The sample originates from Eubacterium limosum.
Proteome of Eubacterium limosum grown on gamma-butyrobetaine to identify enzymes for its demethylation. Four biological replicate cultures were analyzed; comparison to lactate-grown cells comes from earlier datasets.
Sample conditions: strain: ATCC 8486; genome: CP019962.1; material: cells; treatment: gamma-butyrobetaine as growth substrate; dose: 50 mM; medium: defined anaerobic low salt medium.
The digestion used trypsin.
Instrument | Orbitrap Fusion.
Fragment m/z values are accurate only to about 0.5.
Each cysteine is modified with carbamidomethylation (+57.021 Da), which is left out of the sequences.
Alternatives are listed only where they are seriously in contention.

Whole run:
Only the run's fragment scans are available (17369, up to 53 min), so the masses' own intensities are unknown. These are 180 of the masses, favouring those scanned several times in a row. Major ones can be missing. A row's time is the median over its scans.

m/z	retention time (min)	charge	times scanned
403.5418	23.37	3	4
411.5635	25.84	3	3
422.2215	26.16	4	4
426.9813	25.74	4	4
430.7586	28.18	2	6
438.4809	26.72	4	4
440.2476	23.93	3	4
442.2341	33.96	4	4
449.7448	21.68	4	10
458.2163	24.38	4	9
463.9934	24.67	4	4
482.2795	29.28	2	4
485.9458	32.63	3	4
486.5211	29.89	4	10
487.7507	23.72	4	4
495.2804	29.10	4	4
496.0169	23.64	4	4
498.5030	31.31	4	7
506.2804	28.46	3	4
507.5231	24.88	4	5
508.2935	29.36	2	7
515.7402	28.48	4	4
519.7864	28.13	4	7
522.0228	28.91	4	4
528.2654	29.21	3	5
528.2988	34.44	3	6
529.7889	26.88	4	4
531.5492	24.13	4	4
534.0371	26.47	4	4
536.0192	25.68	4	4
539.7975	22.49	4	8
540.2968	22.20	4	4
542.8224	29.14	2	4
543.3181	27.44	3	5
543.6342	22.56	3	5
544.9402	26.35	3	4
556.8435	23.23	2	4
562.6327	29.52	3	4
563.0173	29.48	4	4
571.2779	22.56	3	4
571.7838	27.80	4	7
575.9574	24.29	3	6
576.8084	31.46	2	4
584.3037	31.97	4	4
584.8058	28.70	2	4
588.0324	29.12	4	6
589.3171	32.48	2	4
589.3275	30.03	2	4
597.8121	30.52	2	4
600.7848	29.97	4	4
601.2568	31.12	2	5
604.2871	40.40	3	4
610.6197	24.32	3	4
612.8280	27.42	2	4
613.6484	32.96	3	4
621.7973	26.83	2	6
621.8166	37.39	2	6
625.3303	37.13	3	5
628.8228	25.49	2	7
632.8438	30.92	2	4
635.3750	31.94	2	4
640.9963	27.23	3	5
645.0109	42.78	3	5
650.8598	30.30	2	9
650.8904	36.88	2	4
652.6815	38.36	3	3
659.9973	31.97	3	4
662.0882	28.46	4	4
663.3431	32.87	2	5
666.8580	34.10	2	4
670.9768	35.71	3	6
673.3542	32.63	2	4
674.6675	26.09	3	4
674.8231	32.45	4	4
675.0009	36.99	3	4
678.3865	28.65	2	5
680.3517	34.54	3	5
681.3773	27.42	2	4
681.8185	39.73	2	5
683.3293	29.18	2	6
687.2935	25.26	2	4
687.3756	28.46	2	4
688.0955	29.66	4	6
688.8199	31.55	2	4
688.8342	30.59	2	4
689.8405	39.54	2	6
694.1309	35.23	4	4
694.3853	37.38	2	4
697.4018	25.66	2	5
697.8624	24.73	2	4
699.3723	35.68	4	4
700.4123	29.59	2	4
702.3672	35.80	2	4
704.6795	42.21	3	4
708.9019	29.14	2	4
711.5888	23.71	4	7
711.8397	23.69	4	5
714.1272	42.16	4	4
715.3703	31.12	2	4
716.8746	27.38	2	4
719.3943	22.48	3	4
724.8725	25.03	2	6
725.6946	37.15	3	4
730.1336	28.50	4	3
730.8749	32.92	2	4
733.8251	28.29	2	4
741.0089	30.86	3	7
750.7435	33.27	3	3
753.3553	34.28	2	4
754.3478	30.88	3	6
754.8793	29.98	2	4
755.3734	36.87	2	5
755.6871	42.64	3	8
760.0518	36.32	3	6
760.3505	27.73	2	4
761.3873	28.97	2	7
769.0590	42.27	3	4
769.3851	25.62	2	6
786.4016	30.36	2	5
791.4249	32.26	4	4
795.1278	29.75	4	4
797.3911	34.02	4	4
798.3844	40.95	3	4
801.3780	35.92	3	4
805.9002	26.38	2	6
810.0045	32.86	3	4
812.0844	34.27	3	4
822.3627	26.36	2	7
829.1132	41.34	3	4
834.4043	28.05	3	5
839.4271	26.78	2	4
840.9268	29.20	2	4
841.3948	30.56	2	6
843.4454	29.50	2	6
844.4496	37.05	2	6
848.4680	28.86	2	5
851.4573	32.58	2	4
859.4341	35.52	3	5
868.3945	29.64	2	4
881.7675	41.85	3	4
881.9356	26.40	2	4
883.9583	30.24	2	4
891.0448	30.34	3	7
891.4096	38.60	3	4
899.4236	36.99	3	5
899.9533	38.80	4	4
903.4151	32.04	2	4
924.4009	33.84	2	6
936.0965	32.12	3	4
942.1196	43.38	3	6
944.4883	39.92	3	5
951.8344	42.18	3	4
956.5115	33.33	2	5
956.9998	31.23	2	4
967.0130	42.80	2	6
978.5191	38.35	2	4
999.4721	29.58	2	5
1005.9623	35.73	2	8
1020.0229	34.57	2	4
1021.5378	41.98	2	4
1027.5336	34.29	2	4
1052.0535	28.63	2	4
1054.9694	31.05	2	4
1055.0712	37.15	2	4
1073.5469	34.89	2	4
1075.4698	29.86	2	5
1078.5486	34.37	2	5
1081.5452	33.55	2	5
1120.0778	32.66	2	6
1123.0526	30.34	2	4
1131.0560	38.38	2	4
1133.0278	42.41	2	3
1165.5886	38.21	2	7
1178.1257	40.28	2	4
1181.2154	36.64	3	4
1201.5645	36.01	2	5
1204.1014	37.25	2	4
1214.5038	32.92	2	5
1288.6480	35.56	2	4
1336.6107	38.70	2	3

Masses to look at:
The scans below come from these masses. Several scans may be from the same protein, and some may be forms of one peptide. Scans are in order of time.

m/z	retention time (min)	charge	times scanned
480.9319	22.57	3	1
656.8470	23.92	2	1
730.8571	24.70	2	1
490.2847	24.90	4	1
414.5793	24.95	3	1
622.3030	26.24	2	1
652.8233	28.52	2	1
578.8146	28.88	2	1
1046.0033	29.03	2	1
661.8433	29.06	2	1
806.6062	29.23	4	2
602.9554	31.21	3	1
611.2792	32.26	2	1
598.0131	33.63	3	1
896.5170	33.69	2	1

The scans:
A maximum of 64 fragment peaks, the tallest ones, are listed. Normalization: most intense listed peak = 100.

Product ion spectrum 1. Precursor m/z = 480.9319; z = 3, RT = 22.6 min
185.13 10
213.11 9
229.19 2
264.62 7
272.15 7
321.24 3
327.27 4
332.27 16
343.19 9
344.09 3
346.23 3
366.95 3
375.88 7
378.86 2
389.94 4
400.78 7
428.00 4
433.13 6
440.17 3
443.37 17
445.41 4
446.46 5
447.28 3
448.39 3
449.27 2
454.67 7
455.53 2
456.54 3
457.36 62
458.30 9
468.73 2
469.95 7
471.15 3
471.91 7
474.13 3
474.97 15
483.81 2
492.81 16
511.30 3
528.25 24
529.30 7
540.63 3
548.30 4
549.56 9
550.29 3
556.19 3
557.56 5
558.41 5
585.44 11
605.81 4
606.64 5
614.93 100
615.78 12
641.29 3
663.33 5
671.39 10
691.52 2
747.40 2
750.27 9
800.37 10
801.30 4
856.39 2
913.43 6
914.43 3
Leading candidate: KVVTQEDIANAPR
Confidence: 99%
Source protein: Dihydroxyacetone kinase subunit DhaK (PTZ04_15435, A0ABT5URR0)
Labelled peaks: 272.15 [y(2)], 343.19 [y(3)], 528.25 [y(5)], 641.29 [y(6)], 321.24 [y(6)(2+)], 378.86 [y(7)(2+)], 443.37 [y(8)(2+)], 327.27 [b(3)], 800.37 [b(7)], 400.78 [b(7)(2+)], 913.43 [b(8)], 492.81 [b(9)(2+)], 585.44 [b(11)(2+)], 440.17 [y(4)-17], 457.36 [b(8)(2+) or y(4)], 549.56 [b(10)(2+) or y(10)-17(2+)], 474.97 [precursor-18(3+)], 529.30 [y(5) iso1], 801.30 [b(7) iso1], 914.43 [b(8) iso1]

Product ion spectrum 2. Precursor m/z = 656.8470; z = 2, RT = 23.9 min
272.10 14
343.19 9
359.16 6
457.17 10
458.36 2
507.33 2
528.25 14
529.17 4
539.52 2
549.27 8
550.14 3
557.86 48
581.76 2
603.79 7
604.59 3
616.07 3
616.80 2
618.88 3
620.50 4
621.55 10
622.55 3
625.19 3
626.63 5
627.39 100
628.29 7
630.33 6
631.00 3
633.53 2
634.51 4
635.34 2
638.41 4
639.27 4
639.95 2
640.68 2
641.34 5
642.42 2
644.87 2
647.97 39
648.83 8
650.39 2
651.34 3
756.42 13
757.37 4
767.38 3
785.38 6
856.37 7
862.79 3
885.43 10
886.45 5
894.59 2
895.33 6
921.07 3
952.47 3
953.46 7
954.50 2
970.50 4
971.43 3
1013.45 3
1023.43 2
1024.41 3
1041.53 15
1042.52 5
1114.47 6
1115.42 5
Compared with scan 1, this peptide measures about 128.09 Da lighter. The peaks in common include scan 1's y(2), y(3), y(5) and y(6). Moved by the same mass: that scan's b(8) to 785.38 (b(7) here).
Leading candidate: VVTQEDIANAPR
Confidence: 99%
Source protein: Dihydroxyacetone kinase subunit DhaK (PTZ04_15435, A0ABT5URR0)
Labelled peaks: 272.10 [y(2)], 343.19 [y(3)], 457.17 [y(4)], 528.25 [y(5)], 641.34 [y(6)], 756.42 [y(7)], 885.43 [y(8)], 1114.47 [y(10)], 557.86 [y(10)(2+)], 785.38 [b(7)], 856.37 [b(8)], 970.50 [b(9)], 1041.53 [b(10)], 767.38 [b(7)-18], 952.47 [b(9)-18], 953.46 [b(9)-17], 1023.43 [b(10)-18], 1024.41 [b(10)-17], 549.27 [y(10)-18(2+) or y(10)-17(2+)], 647.97 [precursor-18(2+)], 458.36 [y(4) iso1], 642.42 [y(6) iso1], 886.45 [y(8) iso1], 954.50 [b(9)-17 iso1], 971.43 [b(9) iso1], 1042.52 [b(10) iso1], 1115.42 [y(10) iso1]

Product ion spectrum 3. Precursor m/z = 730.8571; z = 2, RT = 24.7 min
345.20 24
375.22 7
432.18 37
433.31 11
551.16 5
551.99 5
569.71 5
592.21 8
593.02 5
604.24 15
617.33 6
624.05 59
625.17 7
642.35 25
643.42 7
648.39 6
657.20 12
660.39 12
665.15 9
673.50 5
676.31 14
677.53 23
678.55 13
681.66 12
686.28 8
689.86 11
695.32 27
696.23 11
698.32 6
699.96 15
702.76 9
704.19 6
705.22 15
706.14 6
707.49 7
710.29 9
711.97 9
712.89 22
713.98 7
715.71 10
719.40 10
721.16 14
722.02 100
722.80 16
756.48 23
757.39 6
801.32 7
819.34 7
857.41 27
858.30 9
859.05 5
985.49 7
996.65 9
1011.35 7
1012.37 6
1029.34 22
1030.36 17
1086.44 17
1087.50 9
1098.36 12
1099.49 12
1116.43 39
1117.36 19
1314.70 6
Leading candidate: DVCTQTNPLSPTK
Confidence: 99%
Source protein: Butanol dehydrogenase (B2M23_02350, A0AAC9QRL0)
Labelled peaks: 345.20 [y(3)], 432.18 [y(4)], 642.35 [y(6)], 756.48 [y(7)], 857.41 [y(8)], 985.49 [y(9)], 1086.44 [y(10)], 624.05 [y(11)(2+)], 673.50 [y(12)(2+)], 375.22 [b(3)], 604.24 [b(5)], 705.22 [b(6)], 819.34 [b(7)], 1029.34 [b(9)], 1116.43 [b(10)], 1314.70 [b(12)], 801.32 [b(7)-18], 1011.35 [b(9)-18], 1098.36 [b(10)-18], 722.02 [precursor-18(2+)], 433.31 [y(4) iso1], 643.42 [y(6) iso1], 706.14 [b(6) iso1], 757.39 [y(7) iso1], 858.30 [y(8) iso1], 1030.36 [b(9) iso1], 1087.50 [y(10) iso1], 1117.36 [b(10) iso1]

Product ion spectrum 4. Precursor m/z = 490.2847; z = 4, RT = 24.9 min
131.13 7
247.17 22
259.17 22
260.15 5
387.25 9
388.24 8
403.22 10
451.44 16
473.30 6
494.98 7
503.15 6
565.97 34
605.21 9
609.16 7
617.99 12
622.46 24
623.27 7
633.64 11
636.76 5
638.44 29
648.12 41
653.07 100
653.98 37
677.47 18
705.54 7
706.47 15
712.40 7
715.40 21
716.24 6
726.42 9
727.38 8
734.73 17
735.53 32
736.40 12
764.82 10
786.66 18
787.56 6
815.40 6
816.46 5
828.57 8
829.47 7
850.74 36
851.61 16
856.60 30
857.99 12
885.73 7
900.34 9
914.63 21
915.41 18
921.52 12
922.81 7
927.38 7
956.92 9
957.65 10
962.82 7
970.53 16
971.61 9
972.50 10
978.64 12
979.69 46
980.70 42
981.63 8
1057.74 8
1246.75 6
Leading candidate: not identified

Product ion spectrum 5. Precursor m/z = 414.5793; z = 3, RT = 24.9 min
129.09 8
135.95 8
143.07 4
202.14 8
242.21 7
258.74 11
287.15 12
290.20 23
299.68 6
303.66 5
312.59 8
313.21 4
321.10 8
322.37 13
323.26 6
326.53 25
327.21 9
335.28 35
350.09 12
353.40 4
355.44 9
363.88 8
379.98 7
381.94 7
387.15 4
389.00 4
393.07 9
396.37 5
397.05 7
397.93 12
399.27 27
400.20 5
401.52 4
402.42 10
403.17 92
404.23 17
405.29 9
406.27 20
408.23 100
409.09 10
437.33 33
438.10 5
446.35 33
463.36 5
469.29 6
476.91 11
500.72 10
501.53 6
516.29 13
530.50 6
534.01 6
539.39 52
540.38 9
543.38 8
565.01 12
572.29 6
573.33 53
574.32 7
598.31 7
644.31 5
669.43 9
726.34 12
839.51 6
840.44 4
Leading candidate: IKVQEAGLIDR
Confidence: 99%
Source protein: V-type ATP synthase subunit C (B2M23_17660, A0AAC9QWU5)
Labelled peaks: 290.20 [y(2)], 403.17 [y(3)], 202.14 [y(3)(2+)], 516.29 [y(4)], 258.74 [y(4)(2+)], 573.33 [y(5)], 287.15 [y(5)(2+)], 644.31 [y(6)], 387.15 [y(7)(2+)], 500.72 [y(9)(2+)], 565.01 [y(10)(2+)], 242.21 [b(2)], 469.29 [b(4)], 598.31 [b(5)], 299.68 [b(5)(2+)], 669.43 [b(6)], 335.28 [b(6)(2+)], 726.34 [b(7)], 363.88 [b(7)(2+)], 839.51 [b(8)], 476.91 [b(9)(2+)], 313.21 [a(3)], 404.23 [y(3) iso1], 574.32 [y(5) iso1]

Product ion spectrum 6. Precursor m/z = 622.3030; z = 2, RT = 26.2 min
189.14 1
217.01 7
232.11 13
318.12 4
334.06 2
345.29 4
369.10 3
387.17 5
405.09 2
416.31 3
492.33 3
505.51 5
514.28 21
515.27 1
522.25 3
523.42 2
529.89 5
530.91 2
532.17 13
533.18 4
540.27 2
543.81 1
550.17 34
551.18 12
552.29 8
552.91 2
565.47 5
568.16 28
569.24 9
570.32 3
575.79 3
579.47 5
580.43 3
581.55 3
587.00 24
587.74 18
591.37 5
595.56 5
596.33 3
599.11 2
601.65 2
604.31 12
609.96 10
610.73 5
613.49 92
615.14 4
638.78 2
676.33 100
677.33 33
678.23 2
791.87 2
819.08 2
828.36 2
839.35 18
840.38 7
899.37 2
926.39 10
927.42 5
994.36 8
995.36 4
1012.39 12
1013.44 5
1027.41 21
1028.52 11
Leading candidate: SETSYPYAIGR
Confidence: 99%
Source protein: V-type ATP synthase subunit C (B2M23_17660, A0AAC9QWU5)
Labelled peaks: 232.11 [y(2)], 345.29 [y(3)], 416.31 [y(4)], 676.33 [y(6)], 839.35 [y(7)], 926.39 [y(8)], 1027.41 [y(9)], 514.28 [y(9)(2+)], 217.01 [b(2)], 318.12 [b(3)], 405.09 [b(4)], 568.16 [b(5)], 899.37 [b(8)], 1012.39 [b(9)], 387.17 [b(4)-18], 550.17 [b(5)-18], 994.36 [b(9)-18], 613.49 [precursor-18(2+)], 551.18 [b(5)-18 iso1], 569.24 [b(5) iso1], 677.33 [y(6) iso1], 840.38 [y(7) iso1], 927.42 [y(8) iso1], 995.36 [b(9)-18 iso1], 1013.44 [b(9) iso1], 1028.52 [y(9) iso1]

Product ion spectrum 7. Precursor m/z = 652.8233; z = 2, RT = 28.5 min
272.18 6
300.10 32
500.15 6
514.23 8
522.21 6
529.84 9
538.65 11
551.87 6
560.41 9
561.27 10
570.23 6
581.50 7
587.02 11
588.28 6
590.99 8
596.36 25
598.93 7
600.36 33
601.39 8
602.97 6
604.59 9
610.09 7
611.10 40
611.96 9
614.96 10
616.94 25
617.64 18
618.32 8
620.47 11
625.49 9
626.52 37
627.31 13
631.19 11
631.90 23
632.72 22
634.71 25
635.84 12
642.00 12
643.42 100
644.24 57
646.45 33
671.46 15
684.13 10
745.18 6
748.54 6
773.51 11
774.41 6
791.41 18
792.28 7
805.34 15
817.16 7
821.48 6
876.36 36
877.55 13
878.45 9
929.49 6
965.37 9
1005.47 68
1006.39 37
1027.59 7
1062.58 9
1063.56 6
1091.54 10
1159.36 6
Leading candidate: LWEADETEALK
Confidence: 99%
Source protein: V-type ATP synthase subunit C (B2M23_17660, A0AAC9QWU5)
Labelled peaks: 561.27 [y(5)], 805.34 [y(7)], 876.36 [y(8)], 1005.47 [y(9)], 596.36 [y(10)(2+)], 300.10 [b(2)], 500.15 [b(4)], 643.42 [precursor-18(2+)], 877.55 [y(8) iso1], 1006.39 [y(9) iso1]

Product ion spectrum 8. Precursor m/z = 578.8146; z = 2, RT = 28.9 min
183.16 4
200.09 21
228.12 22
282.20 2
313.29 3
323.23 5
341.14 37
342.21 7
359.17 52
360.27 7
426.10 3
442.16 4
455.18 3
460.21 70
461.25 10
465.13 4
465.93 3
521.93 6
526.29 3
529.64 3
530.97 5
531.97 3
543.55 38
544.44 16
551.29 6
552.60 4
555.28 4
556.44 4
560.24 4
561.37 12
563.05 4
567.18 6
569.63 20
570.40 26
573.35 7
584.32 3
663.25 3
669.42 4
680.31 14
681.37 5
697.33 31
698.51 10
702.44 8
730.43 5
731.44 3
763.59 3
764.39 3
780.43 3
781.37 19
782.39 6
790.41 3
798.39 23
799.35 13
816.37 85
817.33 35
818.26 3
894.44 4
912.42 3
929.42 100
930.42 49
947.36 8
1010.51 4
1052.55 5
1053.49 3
Leading candidate: NLINEITPDK
Confidence: 99%
Source protein: V-type ATP synthase subunit C (B2M23_17660, A0AAC9QWU5)
Labelled peaks: 359.17 [y(3)], 460.21 [y(4)], 573.35 [y(5)], 702.44 [y(6)], 816.37 [y(7)], 929.42 [y(8)], 228.12 [b(2)], 341.14 [b(3)], 455.18 [b(4)], 584.32 [b(5)], 697.33 [b(6)], 798.39 [b(7)], 1010.51 [b(9)], 442.16 [y(4)-18], 555.28 [y(5)-18], 912.42 [y(8)-17], 323.23 [b(3)-18], 567.18 [b(5)-17], 680.31 [b(6)-17], 780.43 [b(7)-18], 781.37 [b(7)-17], 200.09 [a(2)], 313.29 [a(3)], 569.63 [precursor-18(2+)], 360.27 [y(3) iso1], 461.25 [y(4) iso1], 681.37 [b(6)-17 iso1], 698.51 [b(6) iso1], 782.39 [b(7)-17 iso1], 817.33 [y(7) iso1], 930.42 [y(8) iso1]

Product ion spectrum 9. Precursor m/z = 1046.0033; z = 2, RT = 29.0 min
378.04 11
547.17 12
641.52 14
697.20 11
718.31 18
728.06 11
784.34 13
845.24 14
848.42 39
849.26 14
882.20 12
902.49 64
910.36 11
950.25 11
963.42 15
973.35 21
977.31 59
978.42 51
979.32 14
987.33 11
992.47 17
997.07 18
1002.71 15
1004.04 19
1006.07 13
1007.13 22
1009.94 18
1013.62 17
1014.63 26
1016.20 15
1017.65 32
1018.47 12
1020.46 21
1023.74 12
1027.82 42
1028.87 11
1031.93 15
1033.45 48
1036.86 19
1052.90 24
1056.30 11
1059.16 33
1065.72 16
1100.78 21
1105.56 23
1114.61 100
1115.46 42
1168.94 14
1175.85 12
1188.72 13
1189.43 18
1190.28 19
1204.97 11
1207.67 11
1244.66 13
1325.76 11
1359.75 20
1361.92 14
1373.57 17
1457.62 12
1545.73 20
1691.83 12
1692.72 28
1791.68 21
Leading candidate: YHVFSDVEPDPSTEIVEK
Confidence: 99%
Source protein: Butanol dehydrogenase (B2M23_02350, A0AAC9QRL0)
Labelled peaks: 718.31 [y(6)], 902.49 [y(8)], 1017.65 [y(9)], 1114.61 [y(10)], 1691.83 [y(15)], 547.17 [b(4)], 848.42 [b(7)], 977.31 [b(8)], 1189.43 [b(10)], 1373.57 [b(12)], 1457.62 [y(13) or b(13)-17], 1036.86 [precursor-18(2+)], 849.26 [b(7) iso1], 1018.47 [y(9) iso1], 1115.46 [y(10) iso1]

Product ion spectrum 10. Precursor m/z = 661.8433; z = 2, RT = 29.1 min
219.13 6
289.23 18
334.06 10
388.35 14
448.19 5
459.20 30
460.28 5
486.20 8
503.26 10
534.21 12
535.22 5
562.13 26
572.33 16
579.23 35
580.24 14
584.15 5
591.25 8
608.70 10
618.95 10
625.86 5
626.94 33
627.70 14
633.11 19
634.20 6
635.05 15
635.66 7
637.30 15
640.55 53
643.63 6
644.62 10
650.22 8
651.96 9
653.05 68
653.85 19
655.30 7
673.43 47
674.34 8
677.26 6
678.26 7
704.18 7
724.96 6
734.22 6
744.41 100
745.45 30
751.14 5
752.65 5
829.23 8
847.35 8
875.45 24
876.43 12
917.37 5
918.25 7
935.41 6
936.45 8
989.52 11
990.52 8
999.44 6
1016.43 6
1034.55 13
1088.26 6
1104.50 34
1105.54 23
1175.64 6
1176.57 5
Leading candidate: FADNMATIAVAAK
Confidence: 99%
Source protein: Dihydroxyacetone kinase subunit DhaK (PTZ04_15435, A0ABT5URR0)
Labelled peaks: 289.23 [y(3)], 388.35 [y(4)], 459.20 [y(5)], 572.33 [y(6)], 673.43 [y(7)], 744.41 [y(8)], 875.45 [y(9)], 989.52 [y(10)], 1104.50 [y(11)], 1175.64 [y(12)], 219.13 [b(2)], 334.06 [b(3)], 448.19 [b(4)], 579.23 [b(5)], 650.22 [b(6)], 935.41 [b(9)], 1034.55 [b(10)], 1105.54 [b(11)], 1176.57 [b(12)], 562.13 [b(5)-17], 734.22 [b(7)-17], 847.35 [b(8)-17], 917.37 [b(9)-18], 1016.43 [b(10)-18], 653.05 [precursor-18(2+)], 460.28 [y(5) iso1], 580.24 [b(5) iso1], 674.34 [y(7) iso1], 745.45 [y(8) iso1], 876.43 [y(9) iso1], 990.52 [y(10) iso1]

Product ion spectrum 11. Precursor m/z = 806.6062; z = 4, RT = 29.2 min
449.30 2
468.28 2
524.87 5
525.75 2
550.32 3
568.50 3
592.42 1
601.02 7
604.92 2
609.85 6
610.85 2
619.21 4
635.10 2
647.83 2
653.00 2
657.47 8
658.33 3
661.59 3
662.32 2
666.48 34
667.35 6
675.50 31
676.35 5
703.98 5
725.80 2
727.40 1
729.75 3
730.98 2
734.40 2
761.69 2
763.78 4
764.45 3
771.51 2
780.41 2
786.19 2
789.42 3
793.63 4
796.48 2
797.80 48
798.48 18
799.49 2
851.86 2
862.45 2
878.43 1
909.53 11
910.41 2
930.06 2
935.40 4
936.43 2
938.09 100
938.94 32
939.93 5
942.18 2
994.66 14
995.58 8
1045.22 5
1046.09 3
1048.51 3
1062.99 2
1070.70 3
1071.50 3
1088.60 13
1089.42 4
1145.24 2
Leading candidate: GATHPAN(deam)GEVISTLGDDEMEVGMGQHGEGGGGR
Confidence: 75%
Source protein: Dihydroxyacetone kinase subunit DhaK (PTZ04_15435, A0ABT5URR0), if the peptide is right
Labelled peaks: 851.86 [y(17)(2+)], 909.53 [y(18)(2+)], 938.09 [y(19)(2+)], 994.66 [y(20)(2+)], 1088.60 [y(22)(2+)], 1145.24 [y(23)(2+)], 935.40 [b(10)], 1048.51 [b(11)], 675.50 [b(14)(2+)], 936.43 [b(10) iso1]

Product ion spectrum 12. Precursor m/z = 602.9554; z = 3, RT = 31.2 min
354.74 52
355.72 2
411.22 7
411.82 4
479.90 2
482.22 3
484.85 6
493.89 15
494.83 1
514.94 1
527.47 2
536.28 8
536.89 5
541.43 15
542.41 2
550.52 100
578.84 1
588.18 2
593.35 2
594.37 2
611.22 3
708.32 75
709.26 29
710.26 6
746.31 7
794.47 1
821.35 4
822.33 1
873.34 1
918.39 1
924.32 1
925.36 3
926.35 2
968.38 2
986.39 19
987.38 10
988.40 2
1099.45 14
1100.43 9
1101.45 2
Leading candidate: ALEHGDYSLLPECFR
Confidence: 90%
Source protein: V-type ATP synthase subunit C (B2M23_17660, A0AAC9QWU5)
Labelled peaks: 482.22 [y(3)], 611.22 [y(4)], 708.32 [y(5)], 354.74 [y(5)(2+)], 821.35 [y(6)], 411.22 [y(6)(2+)], 873.34 [b(8)], 986.39 [b(9)], 493.89 [b(9)(2+)], 1099.45 [b(10)], 550.52 [b(10)(2+)], 484.85 [b(9)-18(2+)], 541.43 [b(10)-18(2+)], 709.26 [y(5) iso1], 822.33 [y(6) iso1], 987.38 [b(9) iso1], 1100.43 [b(10) iso1]

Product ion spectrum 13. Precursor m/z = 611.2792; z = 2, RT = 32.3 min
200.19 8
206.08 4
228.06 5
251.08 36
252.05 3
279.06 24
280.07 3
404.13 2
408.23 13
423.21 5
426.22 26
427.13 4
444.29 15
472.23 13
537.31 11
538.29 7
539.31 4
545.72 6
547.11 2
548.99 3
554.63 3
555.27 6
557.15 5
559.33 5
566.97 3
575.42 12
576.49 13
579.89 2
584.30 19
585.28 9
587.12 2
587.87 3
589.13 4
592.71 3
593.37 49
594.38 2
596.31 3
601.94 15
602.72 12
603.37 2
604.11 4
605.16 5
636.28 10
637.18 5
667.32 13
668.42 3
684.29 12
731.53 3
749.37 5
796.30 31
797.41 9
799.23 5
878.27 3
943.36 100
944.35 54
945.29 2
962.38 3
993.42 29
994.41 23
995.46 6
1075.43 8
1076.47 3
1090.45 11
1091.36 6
Leading candidate: MFFEEDYIK
Confidence: 99%
Source protein: Butanol dehydrogenase (B2M23_02350, A0AAC9QRL0)
Labelled peaks: 423.21 [y(3)], 667.32 [y(5)], 796.30 [y(6)], 943.36 [y(7)], 472.23 [y(7)(2+)], 1090.45 [y(8)], 545.72 [y(8)(2+)], 279.06 [b(2)], 426.22 [b(3)], 555.27 [b(4)], 684.29 [b(5)], 799.23 [b(6)], 962.38 [b(7)], 1075.43 [b(8)], 408.23 [b(3)-18], 251.08 [a(2)], 427.13 [b(3) iso1], 668.42 [y(5) iso1], 797.41 [y(6) iso1], 944.35 [y(7) iso1], 1076.47 [b(8) iso1], 1091.36 [y(8) iso1]

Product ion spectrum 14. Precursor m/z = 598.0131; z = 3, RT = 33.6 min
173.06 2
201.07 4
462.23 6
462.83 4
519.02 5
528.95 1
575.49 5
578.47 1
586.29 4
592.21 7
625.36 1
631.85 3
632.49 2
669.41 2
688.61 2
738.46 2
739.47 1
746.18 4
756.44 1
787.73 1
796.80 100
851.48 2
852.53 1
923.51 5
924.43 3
Leading candidate: TVTDLLLIPTDVHNIK
Confidence: 90%
Source protein: V-type ATP synthase subunit C (B2M23_17660, A0AAC9QWU5)
Labelled peaks: 923.51 [y(8)], 462.23 [y(8)(2+)], 519.02 [y(9)(2+)], 575.49 [y(10)(2+)], 631.85 [y(11)(2+)], 688.61 [y(12)(2+)], 746.18 [y(13)(2+)], 796.80 [y(14)(2+)], 201.07 [b(2)], 756.44 [b(7)], 173.06 [a(2)], 924.43 [y(8) iso1]

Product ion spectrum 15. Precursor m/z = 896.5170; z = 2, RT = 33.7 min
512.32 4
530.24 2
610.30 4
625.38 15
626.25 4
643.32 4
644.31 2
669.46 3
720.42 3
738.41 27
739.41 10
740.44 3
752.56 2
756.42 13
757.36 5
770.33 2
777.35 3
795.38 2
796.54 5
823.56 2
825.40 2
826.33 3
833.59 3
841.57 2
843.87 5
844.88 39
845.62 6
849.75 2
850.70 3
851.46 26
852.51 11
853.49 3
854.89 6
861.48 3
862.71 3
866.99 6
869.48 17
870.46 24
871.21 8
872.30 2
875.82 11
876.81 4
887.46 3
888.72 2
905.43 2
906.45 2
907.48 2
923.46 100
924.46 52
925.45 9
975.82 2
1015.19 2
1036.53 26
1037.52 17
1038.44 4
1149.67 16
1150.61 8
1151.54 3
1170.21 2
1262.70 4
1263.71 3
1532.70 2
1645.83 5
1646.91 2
Same neutral mass as scan 14, at another charge and at about the same time. Shared peaks include scan 14's b(7), y(8) and y(14)(2+).
Leading candidate: TVTDLLLIPTDVHNIK
Confidence: 99%
Source protein: V-type ATP synthase subunit C (B2M23_17660, A0AAC9QWU5)
Labelled peaks: 610.30 [y(5)], 826.33 [y(7)], 923.46 [y(8)], 1036.53 [y(9)], 1149.67 [y(10)], 1262.70 [y(11)], 796.54 [y(14)(2+)], 530.24 [b(5)], 643.32 [b(6)], 756.42 [b(7)], 869.48 [b(8)], 1532.70 [b(14)], 1645.83 [b(15)], 905.43 [y(8)-18], 512.32 [b(5)-18], 625.38 [b(6)-18], 738.41 [b(7)-18], 851.46 [b(8)-18], 841.57 [a(8)], 887.46 [precursor-18(2+)], 626.25 [b(6)-18 iso1], 739.41 [b(7)-18 iso1], 757.36 [b(7) iso1], 852.51 [b(8)-18 iso1], 924.46 [y(8) iso1], 1037.52 [y(9) iso1], 1150.61 [y(10) iso1], 1646.91 [b(15) iso1]

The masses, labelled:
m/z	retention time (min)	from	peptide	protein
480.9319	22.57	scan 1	KVVTQEDIANAPR	Dihydroxyacetone kinase subunit DhaK (A0ABT5URR0)
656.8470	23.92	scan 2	VVTQEDIANAPR	Dihydroxyacetone kinase subunit DhaK (A0ABT5URR0)
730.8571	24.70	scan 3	DVCTQTNPLSPTK	Butanol dehydrogenase (A0AAC9QRL0)
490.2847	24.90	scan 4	unknown	-
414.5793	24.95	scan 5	IKVQEAGLIDR	V-type ATP synthase subunit C (A0AAC9QWU5)
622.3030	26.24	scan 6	SETSYPYAIGR	V-type ATP synthase subunit C (A0AAC9QWU5)
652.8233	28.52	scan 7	LWEADETEALK	V-type ATP synthase subunit C (A0AAC9QWU5)
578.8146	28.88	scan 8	NLINEITPDK	V-type ATP synthase subunit C (A0AAC9QWU5)
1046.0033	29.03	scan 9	YHVFSDVEPDPSTEIVEK	Butanol dehydrogenase (A0AAC9QRL0)
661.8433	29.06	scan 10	FADNMATIAVAAK	Dihydroxyacetone kinase subunit DhaK (A0ABT5URR0)
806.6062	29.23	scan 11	GATHPAN(deam)GEVISTLGDDEMEVGMGQHGEGGGGR (uncertain)	Dihydroxyacetone kinase subunit DhaK (A0ABT5URR0), if the peptide is right
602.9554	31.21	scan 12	ALEHGDYSLLPECFR	V-type ATP synthase subunit C (A0AAC9QWU5)
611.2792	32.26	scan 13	MFFEEDYIK	Butanol dehydrogenase (A0AAC9QRL0)
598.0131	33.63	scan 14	TVTDLLLIPTDVHNIK	V-type ATP synthase subunit C (A0AAC9QWU5)
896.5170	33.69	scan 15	TVTDLLLIPTDVHNIK	V-type ATP synthase subunit C (A0AAC9QWU5)

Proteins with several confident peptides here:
- Scans 1, 2 and 10: 3 peptides of Dihydroxyacetone kinase subunit DhaK (PTZ04_15435, A0ABT5URR0). These scans cover residues 131-143 and 182-194 of its 332 residues. Scan 11 may belong here too.
- Scans 3, 9 and 13: 3 peptides of Butanol dehydrogenase (B2M23_02350, A0AAC9QRL0). These scans cover residues 62-79, 117-125 and 359-371 of its 385 residues.
- Scans 5, 6, 7, 8, 12, 14 and 15: 6 peptides of V-type ATP synthase subunit C (B2M23_17660, A0AAC9QWU5). These scans cover residues 2-23, 29-39, 69-94 and 124-138 of its 323 residues.